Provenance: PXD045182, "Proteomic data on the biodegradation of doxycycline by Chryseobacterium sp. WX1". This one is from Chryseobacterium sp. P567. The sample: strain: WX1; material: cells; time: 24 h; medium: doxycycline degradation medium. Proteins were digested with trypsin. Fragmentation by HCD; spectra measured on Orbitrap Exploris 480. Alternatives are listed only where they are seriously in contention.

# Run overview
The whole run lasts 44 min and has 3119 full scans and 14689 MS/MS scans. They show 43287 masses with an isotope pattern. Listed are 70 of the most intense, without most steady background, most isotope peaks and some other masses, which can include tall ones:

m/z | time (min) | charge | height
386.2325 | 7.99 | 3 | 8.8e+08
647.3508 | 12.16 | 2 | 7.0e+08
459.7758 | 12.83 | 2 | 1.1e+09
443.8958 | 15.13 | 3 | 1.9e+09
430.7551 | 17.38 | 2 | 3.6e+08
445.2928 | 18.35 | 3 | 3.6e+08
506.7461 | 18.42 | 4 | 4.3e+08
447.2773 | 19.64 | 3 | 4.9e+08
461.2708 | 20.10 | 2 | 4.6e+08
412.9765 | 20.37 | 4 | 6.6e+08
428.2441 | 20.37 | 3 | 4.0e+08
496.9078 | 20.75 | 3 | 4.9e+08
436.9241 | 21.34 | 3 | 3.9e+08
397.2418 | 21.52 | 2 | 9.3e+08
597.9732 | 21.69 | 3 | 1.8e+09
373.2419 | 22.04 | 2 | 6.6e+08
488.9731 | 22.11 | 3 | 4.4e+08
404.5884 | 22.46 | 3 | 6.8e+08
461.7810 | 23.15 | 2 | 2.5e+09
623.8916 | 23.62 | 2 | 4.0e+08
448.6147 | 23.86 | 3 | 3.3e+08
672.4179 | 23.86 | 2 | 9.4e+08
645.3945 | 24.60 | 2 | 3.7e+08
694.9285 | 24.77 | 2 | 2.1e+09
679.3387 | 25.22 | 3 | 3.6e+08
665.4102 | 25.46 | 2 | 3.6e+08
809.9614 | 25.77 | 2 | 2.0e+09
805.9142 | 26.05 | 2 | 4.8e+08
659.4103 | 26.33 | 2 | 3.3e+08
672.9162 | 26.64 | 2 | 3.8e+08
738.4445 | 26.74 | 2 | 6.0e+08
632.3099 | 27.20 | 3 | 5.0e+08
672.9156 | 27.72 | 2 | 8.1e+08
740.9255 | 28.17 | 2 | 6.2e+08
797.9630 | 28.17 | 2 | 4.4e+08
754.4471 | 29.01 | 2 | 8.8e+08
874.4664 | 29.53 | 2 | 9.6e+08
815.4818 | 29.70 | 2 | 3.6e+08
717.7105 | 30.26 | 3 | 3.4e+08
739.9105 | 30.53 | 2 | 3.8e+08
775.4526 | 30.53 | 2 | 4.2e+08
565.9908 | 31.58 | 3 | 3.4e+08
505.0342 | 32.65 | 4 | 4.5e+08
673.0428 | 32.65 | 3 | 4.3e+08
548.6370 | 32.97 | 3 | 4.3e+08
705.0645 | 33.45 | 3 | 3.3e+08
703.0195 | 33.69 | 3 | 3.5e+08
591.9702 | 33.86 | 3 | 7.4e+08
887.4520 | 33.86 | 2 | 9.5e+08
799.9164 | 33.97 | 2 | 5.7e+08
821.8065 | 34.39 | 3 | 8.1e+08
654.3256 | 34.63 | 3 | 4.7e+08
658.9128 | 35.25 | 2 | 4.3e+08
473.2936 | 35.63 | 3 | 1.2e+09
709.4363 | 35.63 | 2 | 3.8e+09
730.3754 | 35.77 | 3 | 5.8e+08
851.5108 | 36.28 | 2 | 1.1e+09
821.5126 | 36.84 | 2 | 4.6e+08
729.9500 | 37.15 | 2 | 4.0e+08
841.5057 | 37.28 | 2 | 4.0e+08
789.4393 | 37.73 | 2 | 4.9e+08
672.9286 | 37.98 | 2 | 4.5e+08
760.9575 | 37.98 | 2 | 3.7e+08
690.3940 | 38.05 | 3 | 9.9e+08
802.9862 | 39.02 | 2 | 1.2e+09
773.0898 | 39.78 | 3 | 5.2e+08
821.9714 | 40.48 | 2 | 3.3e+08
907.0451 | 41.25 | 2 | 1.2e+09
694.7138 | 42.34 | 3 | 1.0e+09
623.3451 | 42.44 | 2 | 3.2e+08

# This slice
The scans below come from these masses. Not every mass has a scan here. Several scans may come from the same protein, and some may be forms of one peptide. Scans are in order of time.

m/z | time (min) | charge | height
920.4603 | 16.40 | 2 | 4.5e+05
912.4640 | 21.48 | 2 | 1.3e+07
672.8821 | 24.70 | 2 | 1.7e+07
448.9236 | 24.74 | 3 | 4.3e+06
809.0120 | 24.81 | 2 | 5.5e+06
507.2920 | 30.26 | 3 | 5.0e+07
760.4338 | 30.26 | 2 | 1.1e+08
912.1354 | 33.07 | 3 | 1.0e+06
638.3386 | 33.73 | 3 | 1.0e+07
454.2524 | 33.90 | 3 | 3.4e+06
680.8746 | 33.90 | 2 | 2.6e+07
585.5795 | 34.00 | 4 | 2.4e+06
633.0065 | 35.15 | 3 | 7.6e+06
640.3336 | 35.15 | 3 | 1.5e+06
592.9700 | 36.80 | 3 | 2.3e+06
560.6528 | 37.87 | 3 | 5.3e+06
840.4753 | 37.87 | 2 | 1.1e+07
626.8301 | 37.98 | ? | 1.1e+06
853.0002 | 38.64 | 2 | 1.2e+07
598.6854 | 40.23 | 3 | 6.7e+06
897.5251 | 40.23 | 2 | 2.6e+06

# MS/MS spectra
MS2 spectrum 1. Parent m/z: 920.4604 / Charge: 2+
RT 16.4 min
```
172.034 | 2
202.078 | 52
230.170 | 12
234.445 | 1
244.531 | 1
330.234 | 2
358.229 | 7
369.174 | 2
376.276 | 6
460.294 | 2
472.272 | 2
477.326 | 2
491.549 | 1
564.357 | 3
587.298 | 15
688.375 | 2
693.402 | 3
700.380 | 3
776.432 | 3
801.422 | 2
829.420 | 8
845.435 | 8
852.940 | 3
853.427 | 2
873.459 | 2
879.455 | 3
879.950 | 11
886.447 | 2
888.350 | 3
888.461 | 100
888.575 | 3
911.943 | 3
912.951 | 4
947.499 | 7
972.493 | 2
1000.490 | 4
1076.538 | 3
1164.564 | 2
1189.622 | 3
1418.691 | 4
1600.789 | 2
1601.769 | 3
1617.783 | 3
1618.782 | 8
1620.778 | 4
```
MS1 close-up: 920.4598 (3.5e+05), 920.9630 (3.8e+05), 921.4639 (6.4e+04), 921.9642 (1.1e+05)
Putative IDs:
* (tmt)-QNDLEGNM(ox)ESTK(tmt): 99%
Annotated peaks: 376.276 -> y1, 477.326 -> y2, 564.357 -> y3, 693.402 -> y4, 358.229 -> b1, 472.272 -> b2, 587.298 -> b3, 700.380 -> b4, 829.420 -> b5, 886.447 -> b6, 1000.490 -> b7, 460.294 -> y2-17, 776.432 -> y5-64, 947.499 -> y7-64, 1076.538 -> y8-64, 1189.622 -> y9-64, 1418.691 -> y11-64, 330.234 -> a1, 972.493 -> a7, 888.461 -> p-64^2+, 911.943 -> p-17^2+, 230.170 -> intact tag

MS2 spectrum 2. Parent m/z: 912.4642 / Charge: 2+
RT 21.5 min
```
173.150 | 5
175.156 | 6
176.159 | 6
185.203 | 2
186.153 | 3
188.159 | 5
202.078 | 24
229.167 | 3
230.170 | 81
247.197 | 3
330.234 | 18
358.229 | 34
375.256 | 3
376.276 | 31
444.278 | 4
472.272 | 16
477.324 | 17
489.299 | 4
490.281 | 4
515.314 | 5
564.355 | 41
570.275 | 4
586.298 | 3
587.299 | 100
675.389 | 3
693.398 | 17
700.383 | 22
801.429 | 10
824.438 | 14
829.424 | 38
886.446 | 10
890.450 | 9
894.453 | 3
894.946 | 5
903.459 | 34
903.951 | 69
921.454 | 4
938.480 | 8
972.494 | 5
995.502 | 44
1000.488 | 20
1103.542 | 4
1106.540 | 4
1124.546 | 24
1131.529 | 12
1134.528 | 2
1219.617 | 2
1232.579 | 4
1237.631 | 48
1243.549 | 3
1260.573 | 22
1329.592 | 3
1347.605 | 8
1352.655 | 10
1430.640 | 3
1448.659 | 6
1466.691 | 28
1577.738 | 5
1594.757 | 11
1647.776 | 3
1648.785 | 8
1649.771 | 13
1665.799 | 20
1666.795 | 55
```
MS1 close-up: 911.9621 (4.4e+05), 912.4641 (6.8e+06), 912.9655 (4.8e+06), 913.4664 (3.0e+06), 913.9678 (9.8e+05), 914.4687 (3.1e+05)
Relative to scan 1, the neutral mass is about 15.99 Da lighter. Recurring here: scan 1's b4, b5, b6, b7, y1, y2, y3 and y4.
Putative IDs:
* (tmt)-QNDLEGNMESTK(tmt): 99%
Annotated peaks: 376.276 -> y1, 477.324 -> y2, 564.355 -> y3, 693.398 -> y4, 824.438 -> y5, 938.480 -> y6, 995.502 -> y7, 1124.546 -> y8, 1237.631 -> y9, 1352.655 -> y10, 1466.691 -> y11, 358.229 -> b1, 472.272 -> b2, 587.299 -> b3, 700.383 -> b4, 829.424 -> b5, 886.446 -> b6, 1000.488 -> b7, 1131.529 -> b8, 1260.573 -> b9, 1347.605 -> b10, 1448.659 -> b11, 675.389 -> y4-18, 921.454 -> y6-17, 1106.540 -> y8-18, 1219.617 -> y9-18, 570.275 -> b3-17, 1243.549 -> b9-17, 1329.592 -> b10-18, 1430.640 -> b11-18, 330.234 -> a1, 444.278 -> a2, 801.429 -> a5, 972.494 -> a7, 1103.542 -> a8, 1232.579 -> a9, 903.459 -> p-18^2+, 903.951 -> p-17^2+, 230.170 -> intact tag

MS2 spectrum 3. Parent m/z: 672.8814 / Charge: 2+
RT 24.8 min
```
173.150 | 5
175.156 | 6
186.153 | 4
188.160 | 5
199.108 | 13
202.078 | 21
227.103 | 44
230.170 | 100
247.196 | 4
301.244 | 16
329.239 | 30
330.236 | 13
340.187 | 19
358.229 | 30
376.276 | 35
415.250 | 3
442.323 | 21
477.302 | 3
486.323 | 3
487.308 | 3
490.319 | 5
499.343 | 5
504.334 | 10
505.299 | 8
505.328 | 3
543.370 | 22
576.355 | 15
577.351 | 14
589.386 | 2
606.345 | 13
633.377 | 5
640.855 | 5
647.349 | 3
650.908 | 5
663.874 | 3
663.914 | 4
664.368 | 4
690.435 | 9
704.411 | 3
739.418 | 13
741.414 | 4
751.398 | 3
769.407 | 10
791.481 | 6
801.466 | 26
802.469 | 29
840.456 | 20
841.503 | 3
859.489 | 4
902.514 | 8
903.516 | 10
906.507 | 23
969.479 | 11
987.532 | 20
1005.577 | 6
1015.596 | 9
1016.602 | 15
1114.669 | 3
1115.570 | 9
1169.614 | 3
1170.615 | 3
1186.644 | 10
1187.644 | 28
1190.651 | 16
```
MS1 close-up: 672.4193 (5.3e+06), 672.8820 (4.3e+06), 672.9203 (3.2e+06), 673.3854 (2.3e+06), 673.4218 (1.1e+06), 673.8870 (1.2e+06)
Putative IDs:
* (tmt)-QFTYAEK(tmt): 99%
Annotated peaks: 376.276 -> y1, 576.355 -> y3, 739.418 -> y4, 987.532 -> y6, 358.229 -> b1, 505.299 -> b2, 606.345 -> b3, 769.407 -> b4, 969.479 -> b6, 487.308 -> y2-18, 751.398 -> b4-18, 330.236 -> a1, 477.302 -> a2, 741.414 -> a4, 663.874 -> p-18^2+, 664.368 -> p-17^2+, 230.170 -> intact tag

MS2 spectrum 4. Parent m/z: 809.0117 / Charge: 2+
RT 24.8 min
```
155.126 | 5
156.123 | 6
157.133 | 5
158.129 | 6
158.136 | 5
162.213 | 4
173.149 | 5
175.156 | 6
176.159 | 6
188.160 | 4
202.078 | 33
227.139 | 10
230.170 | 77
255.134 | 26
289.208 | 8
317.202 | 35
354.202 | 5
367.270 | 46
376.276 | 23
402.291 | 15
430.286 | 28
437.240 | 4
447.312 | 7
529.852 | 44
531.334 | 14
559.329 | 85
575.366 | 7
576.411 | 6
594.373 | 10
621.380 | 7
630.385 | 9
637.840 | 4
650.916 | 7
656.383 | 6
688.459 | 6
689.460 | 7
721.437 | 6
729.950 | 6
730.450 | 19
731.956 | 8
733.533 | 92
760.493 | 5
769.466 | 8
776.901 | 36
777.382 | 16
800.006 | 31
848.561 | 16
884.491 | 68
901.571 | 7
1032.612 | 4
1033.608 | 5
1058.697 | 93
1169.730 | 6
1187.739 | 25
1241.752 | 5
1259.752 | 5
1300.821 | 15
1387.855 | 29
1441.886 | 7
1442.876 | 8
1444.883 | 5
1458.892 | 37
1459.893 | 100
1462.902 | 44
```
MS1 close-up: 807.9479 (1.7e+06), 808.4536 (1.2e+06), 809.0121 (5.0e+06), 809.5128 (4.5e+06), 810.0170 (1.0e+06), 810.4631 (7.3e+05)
Putative IDs:
* (tmt)-SIEPIDK(tmt)K(tmt): 99%
Annotated peaks: 376.276 -> y1, 733.533 -> y2, 848.561 -> y3, 1058.697 -> y5, 529.852 -> y5^2+, 1187.739 -> y6, 594.373 -> y6^2+, 1300.821 -> y7, 650.916 -> y7^2+, 317.202 -> b1, 430.286 -> b2, 559.329 -> b3, 656.383 -> b4, 769.466 -> b5, 884.491 -> b6, 1241.752 -> b7, 621.380 -> b7^2+, 1169.730 -> y6-18, 289.208 -> a1, 402.291 -> a2, 531.334 -> a3, 800.006 -> p-18^2+, 230.170 -> intact tag

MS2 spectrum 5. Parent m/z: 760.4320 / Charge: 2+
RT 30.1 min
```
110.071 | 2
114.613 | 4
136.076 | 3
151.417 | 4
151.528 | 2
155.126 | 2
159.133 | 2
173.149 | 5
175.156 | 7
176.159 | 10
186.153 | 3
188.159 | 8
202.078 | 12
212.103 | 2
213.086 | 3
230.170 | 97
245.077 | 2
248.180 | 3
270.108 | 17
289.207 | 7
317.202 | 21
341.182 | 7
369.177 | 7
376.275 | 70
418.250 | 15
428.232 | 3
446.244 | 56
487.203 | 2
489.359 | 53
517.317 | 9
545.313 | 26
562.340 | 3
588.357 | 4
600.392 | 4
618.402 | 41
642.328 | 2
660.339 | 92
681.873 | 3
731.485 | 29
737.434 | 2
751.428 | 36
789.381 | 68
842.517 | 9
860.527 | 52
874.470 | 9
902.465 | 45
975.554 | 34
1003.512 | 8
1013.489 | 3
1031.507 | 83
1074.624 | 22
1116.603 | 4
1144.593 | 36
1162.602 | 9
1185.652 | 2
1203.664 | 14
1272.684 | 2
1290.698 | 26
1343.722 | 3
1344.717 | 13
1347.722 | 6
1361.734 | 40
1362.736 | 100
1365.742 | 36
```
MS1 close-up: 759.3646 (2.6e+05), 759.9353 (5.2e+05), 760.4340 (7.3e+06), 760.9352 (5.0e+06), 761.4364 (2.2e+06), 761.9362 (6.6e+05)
Putative IDs:
* (tmt)-SEVDEIEIK(tmt): 99%
Annotated peaks: 376.275 -> y1, 489.359 -> y2, 618.402 -> y3, 731.485 -> y4, 860.527 -> y5, 975.554 -> y6, 1074.624 -> y7, 1203.664 -> y8, 317.202 -> b1, 446.244 -> b2, 545.313 -> b3, 660.339 -> b4, 789.381 -> b5, 902.465 -> b6, 1031.507 -> b7, 1144.593 -> b8, 600.392 -> y3-18, 842.517 -> y5-18, 1185.652 -> y8-18, 428.232 -> b2-18, 642.328 -> b4-18, 1013.489 -> b7-18, 289.207 -> a1, 418.250 -> a2, 517.317 -> a3, 874.470 -> a6, 1003.512 -> a7, 1116.603 -> a8, 751.428 -> p-18^2+, 245.077 -> int. DE, 487.203 -> int. DEIE, 230.170 -> intact tag

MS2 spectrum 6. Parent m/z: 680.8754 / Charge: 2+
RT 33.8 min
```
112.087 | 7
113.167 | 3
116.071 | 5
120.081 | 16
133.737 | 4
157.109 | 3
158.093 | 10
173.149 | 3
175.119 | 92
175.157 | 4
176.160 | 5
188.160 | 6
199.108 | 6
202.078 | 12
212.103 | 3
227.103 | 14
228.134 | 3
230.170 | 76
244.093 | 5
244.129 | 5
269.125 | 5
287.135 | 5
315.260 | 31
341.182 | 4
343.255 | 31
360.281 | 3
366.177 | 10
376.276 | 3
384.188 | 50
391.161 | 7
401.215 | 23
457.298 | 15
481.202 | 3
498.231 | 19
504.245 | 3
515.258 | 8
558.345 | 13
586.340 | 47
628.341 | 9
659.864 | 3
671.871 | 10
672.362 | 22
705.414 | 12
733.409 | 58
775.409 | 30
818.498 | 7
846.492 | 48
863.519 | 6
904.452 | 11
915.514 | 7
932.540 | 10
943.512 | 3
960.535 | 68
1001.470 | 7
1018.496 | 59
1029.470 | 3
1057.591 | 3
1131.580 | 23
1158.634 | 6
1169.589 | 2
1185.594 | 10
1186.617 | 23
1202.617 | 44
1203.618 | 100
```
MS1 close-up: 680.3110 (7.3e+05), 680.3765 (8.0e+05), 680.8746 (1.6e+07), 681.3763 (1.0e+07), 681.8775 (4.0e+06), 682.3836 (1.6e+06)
Putative IDs:
* (tmt)-INEFLNPER: 99%
Annotated peaks: 175.119 -> y1, 401.215 -> y3, 515.258 -> y4, 628.341 -> y5, 775.409 -> y6, 904.452 -> y7, 1018.496 -> y8, 343.255 -> b1, 457.298 -> b2, 586.340 -> b3, 733.409 -> b4, 846.492 -> b5, 960.535 -> b6, 1057.591 -> b7, 157.109 -> y1-18, 158.093 -> y1-17, 287.135 -> y2-17, 384.188 -> y3-17, 498.231 -> y4-17, 1001.470 -> y8-17, 943.512 -> b6-17, 315.260 -> a1, 558.345 -> a3, 705.414 -> a4, 818.498 -> a5, 932.540 -> a6, 671.871 -> p-18^2+, 672.362 -> p-17^2+, 199.108 -> int. PE-28, 212.103 -> int. NP, 227.103 -> int. PE, 228.134 -> int. LN, 244.093 -> int. NE, 391.161 -> int. NEF, 504.245 -> int. NEFL, 112.087 -> imm. R-17, 120.081 -> imm. F, 230.170 -> intact tag

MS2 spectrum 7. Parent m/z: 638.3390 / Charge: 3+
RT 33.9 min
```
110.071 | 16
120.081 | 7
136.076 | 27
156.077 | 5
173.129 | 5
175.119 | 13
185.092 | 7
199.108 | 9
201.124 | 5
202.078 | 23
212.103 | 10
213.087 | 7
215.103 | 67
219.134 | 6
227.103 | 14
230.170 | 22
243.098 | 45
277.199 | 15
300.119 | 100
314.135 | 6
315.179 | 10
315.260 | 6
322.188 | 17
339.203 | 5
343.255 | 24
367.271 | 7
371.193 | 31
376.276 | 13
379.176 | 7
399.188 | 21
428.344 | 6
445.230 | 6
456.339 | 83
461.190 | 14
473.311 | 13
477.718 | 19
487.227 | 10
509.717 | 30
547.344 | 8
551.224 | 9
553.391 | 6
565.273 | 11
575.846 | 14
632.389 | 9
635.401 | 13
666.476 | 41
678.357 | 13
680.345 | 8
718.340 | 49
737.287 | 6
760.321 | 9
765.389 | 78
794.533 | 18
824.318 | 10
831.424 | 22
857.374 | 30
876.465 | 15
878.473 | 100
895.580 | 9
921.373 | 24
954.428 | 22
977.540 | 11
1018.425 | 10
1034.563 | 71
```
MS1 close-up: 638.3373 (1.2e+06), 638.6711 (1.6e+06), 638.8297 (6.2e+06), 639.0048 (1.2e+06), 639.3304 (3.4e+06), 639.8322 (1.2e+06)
Putative IDs:
* (tmt)-LIPIQTPPSADGDM(ox)GR: 99%
Annotated peaks: 175.119 -> y1, 379.176 -> y3, 551.224 -> y5, 737.287 -> y7, 824.318 -> y8, 921.373 -> y9, 461.190 -> y9^2+, 1018.425 -> y10, 509.717 -> y10^2+, 343.255 -> b1, 456.339 -> b2, 553.391 -> b3, 666.476 -> b4, 794.533 -> b5, 895.580 -> b6, 315.179 -> y3-64, 487.227 -> y5-64, 760.321 -> y8-64, 857.374 -> y9-64, 954.428 -> y10-64, 477.718 -> y10-64^2+, 315.260 -> a1, 428.344 -> a2, 339.203 -> int. PIQ, 230.170 -> intact tag

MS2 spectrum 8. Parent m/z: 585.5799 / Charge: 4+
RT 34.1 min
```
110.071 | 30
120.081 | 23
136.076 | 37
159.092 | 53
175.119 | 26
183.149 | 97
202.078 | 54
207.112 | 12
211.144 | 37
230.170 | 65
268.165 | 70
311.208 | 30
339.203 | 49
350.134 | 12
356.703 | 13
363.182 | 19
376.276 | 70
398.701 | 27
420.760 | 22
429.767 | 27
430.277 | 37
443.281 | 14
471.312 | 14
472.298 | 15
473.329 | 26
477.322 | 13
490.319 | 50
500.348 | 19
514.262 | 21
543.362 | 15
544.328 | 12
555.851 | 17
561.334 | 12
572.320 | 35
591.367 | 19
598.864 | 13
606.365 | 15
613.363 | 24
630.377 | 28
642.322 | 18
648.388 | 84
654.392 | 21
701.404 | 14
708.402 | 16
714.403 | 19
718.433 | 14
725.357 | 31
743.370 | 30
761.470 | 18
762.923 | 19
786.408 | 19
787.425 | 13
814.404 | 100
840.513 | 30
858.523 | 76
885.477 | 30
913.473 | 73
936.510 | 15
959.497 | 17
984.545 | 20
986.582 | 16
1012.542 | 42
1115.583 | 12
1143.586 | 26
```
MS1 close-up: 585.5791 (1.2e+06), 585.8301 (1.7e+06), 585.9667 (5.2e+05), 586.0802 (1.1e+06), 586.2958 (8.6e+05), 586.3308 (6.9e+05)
Putative IDs:
* RLEDAGTAVVMPLGAPIGTNK(tmt): 99%
Annotated peaks: 376.276 -> y1, 490.319 -> y2, 591.367 -> y3, 648.388 -> y4, 761.470 -> y5, 858.523 -> y6, 429.767 -> y6^2+, 986.582 -> y8, 598.864 -> y10^2+, 514.262 -> b4, 642.322 -> b6, 743.370 -> b7, 814.404 -> b8, 913.473 -> b9, 1012.542 -> b10, 1143.586 -> b11, 630.377 -> y4-18, 840.513 -> y6-18, 420.760 -> y6-18^2+, 725.357 -> b7-18, 363.182 -> b7-18^2+, 398.701 -> b8-18^2+, 786.408 -> a8, 885.477 -> a9, 984.545 -> a10, 1115.583 -> a11, 183.149 -> int. PL-28, 211.144 -> int. PL, 268.165 -> int. PLG, 339.203 -> int. PLGA, 230.170 -> intact tag

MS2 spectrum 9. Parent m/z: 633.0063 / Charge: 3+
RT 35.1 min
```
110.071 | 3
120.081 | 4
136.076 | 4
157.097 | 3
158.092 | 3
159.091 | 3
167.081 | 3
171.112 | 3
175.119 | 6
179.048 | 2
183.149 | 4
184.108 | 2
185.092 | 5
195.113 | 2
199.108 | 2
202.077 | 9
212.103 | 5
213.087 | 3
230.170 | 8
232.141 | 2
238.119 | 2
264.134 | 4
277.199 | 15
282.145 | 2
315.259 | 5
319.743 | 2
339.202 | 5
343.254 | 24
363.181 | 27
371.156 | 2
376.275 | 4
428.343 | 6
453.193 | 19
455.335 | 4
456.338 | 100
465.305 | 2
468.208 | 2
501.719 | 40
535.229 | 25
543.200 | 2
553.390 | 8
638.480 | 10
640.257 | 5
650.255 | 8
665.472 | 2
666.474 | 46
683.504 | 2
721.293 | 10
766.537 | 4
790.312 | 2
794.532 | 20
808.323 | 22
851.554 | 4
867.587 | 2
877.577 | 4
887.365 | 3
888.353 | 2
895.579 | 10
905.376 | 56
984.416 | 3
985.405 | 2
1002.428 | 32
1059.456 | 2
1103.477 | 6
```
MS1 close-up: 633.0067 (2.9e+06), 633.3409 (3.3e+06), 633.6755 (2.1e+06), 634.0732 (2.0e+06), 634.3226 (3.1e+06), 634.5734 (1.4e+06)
Compared with scan 7, this peptide measures about 16.00 Da lighter. Recurring here: scan 7's b1, b2, b3, b4, b5, b6 and y1. Shifted by that mass: that scan's y3 to 363.181, y5 to 535.229, y7 to 721.293, y8 to 808.323, y9 to 905.376.
Putative IDs:
* (tmt)-LIPIQTPPSADGDMGR: 99%
Annotated peaks: 175.119 -> y1, 232.141 -> y2, 363.181 -> y3, 535.229 -> y5, 650.255 -> y6, 721.293 -> y7, 808.323 -> y8, 905.376 -> y9, 453.193 -> y9^2+, 1002.428 -> y10, 501.719 -> y10^2+, 1103.477 -> y11, 343.254 -> b1, 456.338 -> b2, 553.390 -> b3, 666.474 -> b4, 794.532 -> b5, 895.579 -> b6, 158.092 -> y1-17, 790.312 -> y8-18, 887.365 -> y9-18, 888.353 -> y9-17, 984.416 -> y10-18, 985.405 -> y10-17, 877.577 -> b6-18, 315.259 -> a1, 428.343 -> a2, 638.480 -> a4, 766.537 -> a5, 867.587 -> a6, 157.097 -> int. PS-28, 167.081 -> int. PS-18, 171.112 -> int. TP-28, 185.092 -> int. PS, 195.113 -> int. PP, 199.108 -> int. TP, 264.134 -> int. PPS-18, 282.145 -> int. PPS, 339.202 -> int. PIQ, 371.156 -> int. PSAD, 468.208 -> int. PPSAD, 543.200 -> int. PSADGD, 230.170 -> intact tag

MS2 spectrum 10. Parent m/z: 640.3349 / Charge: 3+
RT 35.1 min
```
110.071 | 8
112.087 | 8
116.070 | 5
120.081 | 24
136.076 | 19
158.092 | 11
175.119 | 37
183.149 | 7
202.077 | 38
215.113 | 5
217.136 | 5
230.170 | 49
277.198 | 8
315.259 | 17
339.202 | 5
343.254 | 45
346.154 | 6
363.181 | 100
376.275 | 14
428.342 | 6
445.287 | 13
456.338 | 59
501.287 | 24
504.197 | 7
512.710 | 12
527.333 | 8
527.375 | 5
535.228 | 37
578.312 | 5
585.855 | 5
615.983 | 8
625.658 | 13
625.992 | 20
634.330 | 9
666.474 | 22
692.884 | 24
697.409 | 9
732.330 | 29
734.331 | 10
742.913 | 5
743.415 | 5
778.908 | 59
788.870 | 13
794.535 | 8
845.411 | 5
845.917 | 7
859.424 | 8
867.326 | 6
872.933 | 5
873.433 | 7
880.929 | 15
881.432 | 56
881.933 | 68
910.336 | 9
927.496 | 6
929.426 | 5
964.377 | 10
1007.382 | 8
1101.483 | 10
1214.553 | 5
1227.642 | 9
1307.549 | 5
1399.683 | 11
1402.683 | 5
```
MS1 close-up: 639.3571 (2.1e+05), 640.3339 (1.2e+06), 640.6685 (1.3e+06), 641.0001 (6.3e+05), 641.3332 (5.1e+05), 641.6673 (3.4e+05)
Compared with scan 9, the neutral mass is about 21.99 Da heavier. The peaks in common include scan 9's b1, b2, b4, b5, y1, y3 and y5. Shifted by that mass, divided by the ion's charge: that scan's y10^2+ to 512.710.
Putative IDs:
* (tmt)-LIPIQTPPSADGDMGR plus a sodium ion in place of a proton (+21.982 Da), site not determined: 90%
Annotated peaks: 175.119 -> y1, 363.181 -> y3, 535.228 -> y5, 512.710 -> y10^2+, 732.330 -> y14^2+, 788.870 -> y15^2+, 343.254 -> b1, 456.338 -> b2, 666.474 -> b4, 794.535 -> b5, 158.092 -> y1-17, 215.113 -> y2-17, 346.154 -> y3-17, 910.336 -> y9-17, 1007.382 -> y10-17, 504.197 -> y10-17^2+, 315.259 -> a1, 428.342 -> a2, 634.330 -> p-18^3+, 339.202 -> int. PIQ, 112.087 -> imm. R-17, 230.170 -> intact tag

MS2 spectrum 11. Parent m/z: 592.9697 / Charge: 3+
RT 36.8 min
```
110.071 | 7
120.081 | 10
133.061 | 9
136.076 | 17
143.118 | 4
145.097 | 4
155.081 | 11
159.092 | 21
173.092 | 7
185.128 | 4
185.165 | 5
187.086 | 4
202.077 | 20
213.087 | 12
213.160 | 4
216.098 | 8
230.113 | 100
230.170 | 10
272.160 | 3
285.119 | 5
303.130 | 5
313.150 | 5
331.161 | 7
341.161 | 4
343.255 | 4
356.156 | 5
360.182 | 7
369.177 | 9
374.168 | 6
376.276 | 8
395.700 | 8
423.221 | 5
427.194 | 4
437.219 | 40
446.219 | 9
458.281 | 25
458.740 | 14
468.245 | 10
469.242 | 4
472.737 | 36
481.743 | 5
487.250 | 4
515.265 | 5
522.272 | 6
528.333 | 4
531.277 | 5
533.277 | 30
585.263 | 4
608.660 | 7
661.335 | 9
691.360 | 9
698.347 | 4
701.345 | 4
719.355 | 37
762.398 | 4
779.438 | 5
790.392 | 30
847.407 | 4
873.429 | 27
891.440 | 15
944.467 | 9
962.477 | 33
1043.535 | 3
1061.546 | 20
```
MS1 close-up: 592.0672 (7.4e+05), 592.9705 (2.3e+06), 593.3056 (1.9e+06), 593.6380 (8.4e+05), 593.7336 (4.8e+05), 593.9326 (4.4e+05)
Putative IDs:
* (tmt)-DTSWATAVIASNTPN: 99%
Annotated peaks: 133.061 -> y1, 230.113 -> y2, 331.161 -> y3, 533.277 -> b3, 719.355 -> b4, 790.392 -> b5, 891.440 -> b6, 962.477 -> b7, 1061.546 -> b8, 213.087 -> y2-17, 313.150 -> y3-18, 427.194 -> y4-18, 585.263 -> y6-18, 698.347 -> y7-18, 515.265 -> b3-18, 701.345 -> b4-18, 873.429 -> b6-18, 944.467 -> b7-18, 1043.535 -> b8-18, 691.360 -> a4, 762.398 -> a5, 145.097 -> int. AT-28, 155.081 -> int. AT-18, 173.092 -> int. AT, 185.128 -> int. IA, 185.165 -> int. VI-28, 213.160 -> int. VI, 216.098 -> int. NT, 272.160 -> int. TAV, 285.119 -> int. SNT-18, 303.130 -> int. SNT, 374.168 -> int. ASNT, 159.092 -> imm. W, 230.170 -> intact tag

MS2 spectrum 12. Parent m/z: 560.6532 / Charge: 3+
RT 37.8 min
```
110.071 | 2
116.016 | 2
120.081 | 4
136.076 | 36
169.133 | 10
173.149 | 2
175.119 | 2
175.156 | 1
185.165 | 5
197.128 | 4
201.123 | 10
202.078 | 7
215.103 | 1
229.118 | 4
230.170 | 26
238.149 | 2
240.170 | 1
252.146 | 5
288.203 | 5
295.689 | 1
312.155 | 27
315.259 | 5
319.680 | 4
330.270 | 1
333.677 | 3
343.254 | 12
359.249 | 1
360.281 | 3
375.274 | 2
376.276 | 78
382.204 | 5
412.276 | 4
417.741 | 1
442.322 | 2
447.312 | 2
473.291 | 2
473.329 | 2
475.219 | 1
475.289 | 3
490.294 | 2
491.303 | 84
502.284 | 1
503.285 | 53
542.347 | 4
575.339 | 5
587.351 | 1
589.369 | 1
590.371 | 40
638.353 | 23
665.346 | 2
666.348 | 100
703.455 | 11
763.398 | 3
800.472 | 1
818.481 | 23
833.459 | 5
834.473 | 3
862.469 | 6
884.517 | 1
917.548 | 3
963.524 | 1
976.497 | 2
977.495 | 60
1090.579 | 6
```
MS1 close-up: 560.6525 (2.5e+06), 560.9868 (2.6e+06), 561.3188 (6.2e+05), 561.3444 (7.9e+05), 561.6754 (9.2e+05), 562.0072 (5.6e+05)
Putative IDs:
* (tmt)-IC(cam)YPVDLVDK(tmt): 99%
Annotated peaks: 376.276 -> y1, 491.303 -> y2, 590.371 -> y3, 295.689 -> y3^2+, 703.455 -> y4, 818.481 -> y5, 917.548 -> y6, 343.254 -> b1, 503.285 -> b2, 666.348 -> b3, 763.398 -> b4, 862.469 -> b5, 977.495 -> b6, 1090.579 -> b7, 359.249 -> y1-17, 473.291 -> y2-18, 800.472 -> y5-18, 315.259 -> a1, 475.289 -> a2, 638.353 -> a3, 834.473 -> a5, 169.133 -> int. PV-28, 197.128 -> int. PV, 201.123 -> int. DL-28, 215.103 -> int. VD, 229.118 -> int. DL, 312.155 -> int. PVD, 475.219 -> int. YPVD, 136.076 -> imm. Y, 230.170 -> intact tag

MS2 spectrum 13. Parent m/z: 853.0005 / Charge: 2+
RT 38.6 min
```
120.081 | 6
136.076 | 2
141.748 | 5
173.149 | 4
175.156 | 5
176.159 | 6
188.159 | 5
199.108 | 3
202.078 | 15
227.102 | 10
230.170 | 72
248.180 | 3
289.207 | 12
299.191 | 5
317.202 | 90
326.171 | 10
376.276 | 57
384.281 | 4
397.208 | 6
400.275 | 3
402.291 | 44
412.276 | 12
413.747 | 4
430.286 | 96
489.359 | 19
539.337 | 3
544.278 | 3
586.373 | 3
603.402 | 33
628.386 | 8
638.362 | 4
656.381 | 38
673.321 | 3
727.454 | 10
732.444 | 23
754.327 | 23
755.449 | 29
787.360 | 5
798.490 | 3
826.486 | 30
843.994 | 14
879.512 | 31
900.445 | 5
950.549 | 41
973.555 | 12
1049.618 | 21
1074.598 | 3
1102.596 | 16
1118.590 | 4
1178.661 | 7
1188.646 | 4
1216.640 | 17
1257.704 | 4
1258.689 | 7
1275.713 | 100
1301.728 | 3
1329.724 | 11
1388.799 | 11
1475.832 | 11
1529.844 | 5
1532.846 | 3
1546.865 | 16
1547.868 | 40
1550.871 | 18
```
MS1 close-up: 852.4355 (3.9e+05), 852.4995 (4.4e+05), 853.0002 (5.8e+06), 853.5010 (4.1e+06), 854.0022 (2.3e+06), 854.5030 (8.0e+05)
Putative IDs:
* (tmt)-SLPEVAFENIK(tmt): 99%
Annotated peaks: 376.276 -> y1, 489.359 -> y2, 603.402 -> y3, 732.444 -> y4, 879.512 -> y5, 950.549 -> y6, 1049.618 -> y7, 1178.661 -> y8, 1275.713 -> y9, 638.362 -> y9^2+, 1388.799 -> y10, 317.202 -> b1, 430.286 -> b2, 656.381 -> b4, 755.449 -> b5, 826.486 -> b6, 973.555 -> b7, 1102.596 -> b8, 1216.640 -> b9, 1329.724 -> b10, 586.373 -> y3-17, 1257.704 -> y9-18, 1258.689 -> y9-17, 412.276 -> b2-18, 289.207 -> a1, 402.291 -> a2, 628.386 -> a4, 727.454 -> a5, 798.490 -> a6, 1074.598 -> a8, 1188.646 -> a9, 1301.728 -> a10, 843.994 -> p-18^2+, 199.108 -> int. PE-28, 227.102 -> int. PE, 326.171 -> int. PEV, 397.208 -> int. PEVA, 544.278 -> int. PEVAF, 673.321 -> int. PEVAFE, 120.081 -> imm. F, 230.170 -> intact tag

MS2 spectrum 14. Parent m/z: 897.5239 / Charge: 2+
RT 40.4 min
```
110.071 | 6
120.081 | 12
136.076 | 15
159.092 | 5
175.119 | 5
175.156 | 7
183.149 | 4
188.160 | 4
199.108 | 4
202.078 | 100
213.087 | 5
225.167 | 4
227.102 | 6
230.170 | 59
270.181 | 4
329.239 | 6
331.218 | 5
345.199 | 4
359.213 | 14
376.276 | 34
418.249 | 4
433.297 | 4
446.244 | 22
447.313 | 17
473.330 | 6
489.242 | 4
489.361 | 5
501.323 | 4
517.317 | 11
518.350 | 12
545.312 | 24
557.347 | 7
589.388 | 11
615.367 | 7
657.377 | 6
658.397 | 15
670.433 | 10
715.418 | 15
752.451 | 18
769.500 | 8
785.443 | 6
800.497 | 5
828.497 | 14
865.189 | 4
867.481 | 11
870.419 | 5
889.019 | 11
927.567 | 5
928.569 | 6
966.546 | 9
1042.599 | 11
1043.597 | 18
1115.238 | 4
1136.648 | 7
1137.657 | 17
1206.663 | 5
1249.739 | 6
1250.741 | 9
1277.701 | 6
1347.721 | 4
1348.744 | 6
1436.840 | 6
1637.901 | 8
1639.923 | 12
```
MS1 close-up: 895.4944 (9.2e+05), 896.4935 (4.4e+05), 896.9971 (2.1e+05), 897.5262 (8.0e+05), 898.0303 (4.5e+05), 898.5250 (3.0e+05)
Putative IDs:
* (tmt)-ESVIGIVDYAAAK(tmt): 99%
Annotated peaks: 376.276 -> y1, 447.313 -> y2, 518.350 -> y3, 589.388 -> y4, 752.451 -> y5, 867.481 -> y6, 966.546 -> y7, 1136.648 -> y9, 1249.739 -> y10, 359.213 -> b1, 446.244 -> b2, 545.312 -> b3, 658.397 -> b4, 715.418 -> b5, 828.497 -> b6, 927.567 -> b7, 1042.599 -> b8, 501.323 -> y3-17, 331.218 -> a1, 418.249 -> a2, 517.317 -> a3, 889.019 -> p-17^2+, 270.181 -> int. VIG, 136.076 -> imm. Y, 230.170 -> intact tag, 928.569 -> b7 isotope, 1250.741 -> y10 isotope

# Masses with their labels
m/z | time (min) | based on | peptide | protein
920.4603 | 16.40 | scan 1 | (tmt)-QNDLEGNM(ox)ESTK(tmt) | DUF2723 domain-containing protein (A0A411DN68)
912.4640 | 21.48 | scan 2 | (tmt)-QNDLEGNMESTK(tmt) | DUF2723 domain-containing protein (A0A411DN68)
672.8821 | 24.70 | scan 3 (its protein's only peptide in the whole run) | (tmt)-QFTYAEK(tmt) | hisS (rests on one peptide)
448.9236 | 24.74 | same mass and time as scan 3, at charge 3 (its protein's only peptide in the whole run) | (tmt)-QFTYAEK(tmt) | hisS (rests on one peptide)
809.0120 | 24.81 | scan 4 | (tmt)-SIEPIDK(tmt)K(tmt) | DUF2723 domain-containing protein (A0A411DN68)
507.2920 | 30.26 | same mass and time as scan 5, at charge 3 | (tmt)-SEVDEIEIK(tmt) | dapB
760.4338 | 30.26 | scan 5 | (tmt)-SEVDEIEIK(tmt) | dapB
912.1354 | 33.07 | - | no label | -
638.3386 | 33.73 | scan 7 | (tmt)-LIPIQTPPSADGDM(ox)GR | DUF2723 domain-containing protein (A0A411DN68)
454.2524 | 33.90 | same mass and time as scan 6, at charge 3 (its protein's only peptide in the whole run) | (tmt)-INEFLNPER | tRNA threonylcarbamoyladenosine dehydratase (A0A5R9PSU5) (rests on one peptide)
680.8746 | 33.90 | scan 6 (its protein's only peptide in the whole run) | (tmt)-INEFLNPER | tRNA threonylcarbamoyladenosine dehydratase (A0A5R9PSU5) (rests on one peptide)
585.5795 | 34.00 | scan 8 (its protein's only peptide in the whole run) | RLEDAGTAVVMPLGAPIGTNK(tmt) | thiG (rests on one peptide)
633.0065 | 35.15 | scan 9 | (tmt)-LIPIQTPPSADGDMGR | DUF2723 domain-containing protein (A0A411DN68)
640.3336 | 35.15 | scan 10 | (tmt)-LIPIQTPPSADGDMGR with a sodium ion in place of a proton (+21.982 Da) (unlocalised) | DUF2723 domain-containing protein (A0A411DN68)
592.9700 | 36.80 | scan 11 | (tmt)-DTSWATAVIASNTPN | Uncharacterized protein (A0A411DNS6)
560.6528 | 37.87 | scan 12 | (tmt)-IC(cam)YPVDLVDK(tmt) | Uncharacterized protein (A0A411DNS6)
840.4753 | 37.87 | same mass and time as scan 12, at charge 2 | (tmt)-IC(cam)YPVDLVDK(tmt) | Uncharacterized protein (A0A411DNS6)
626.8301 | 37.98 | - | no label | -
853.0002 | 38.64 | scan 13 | (tmt)-SLPEVAFENIK(tmt) | dapB
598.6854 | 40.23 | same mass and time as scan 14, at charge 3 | (tmt)-ESVIGIVDYAAAK(tmt) | Uncharacterized protein (A0A411DNS6)
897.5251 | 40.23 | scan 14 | (tmt)-ESVIGIVDYAAAK(tmt) | Uncharacterized protein (A0A411DNS6)

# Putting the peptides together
- Scans 1, 2, 4, 7, 9 and 10: 3 peptides of DUF2723 domain-containing protein (EU348_11280, A0A411DN68, Chryseobacterium indologenes). These scans cover residues 509-520, 917-932 and 1093-1100 of its 1161 residues.
- Scans 5 and 13: 2 peptides of 4-hydroxy-tetrahydrodipicolinate reductase (dapB, A0A411DQU4, Chryseobacterium indologenes). These scans cover residues 49-59 and 190-198 of its 233 residues.
- Scans 11, 12 and 14: 3 peptides of Uncharacterized protein (EU348_12405, A0A411DNS6, Chryseobacterium indologenes). These scans cover residues 153-162, 181-195 and 199-211 of its 251 residues.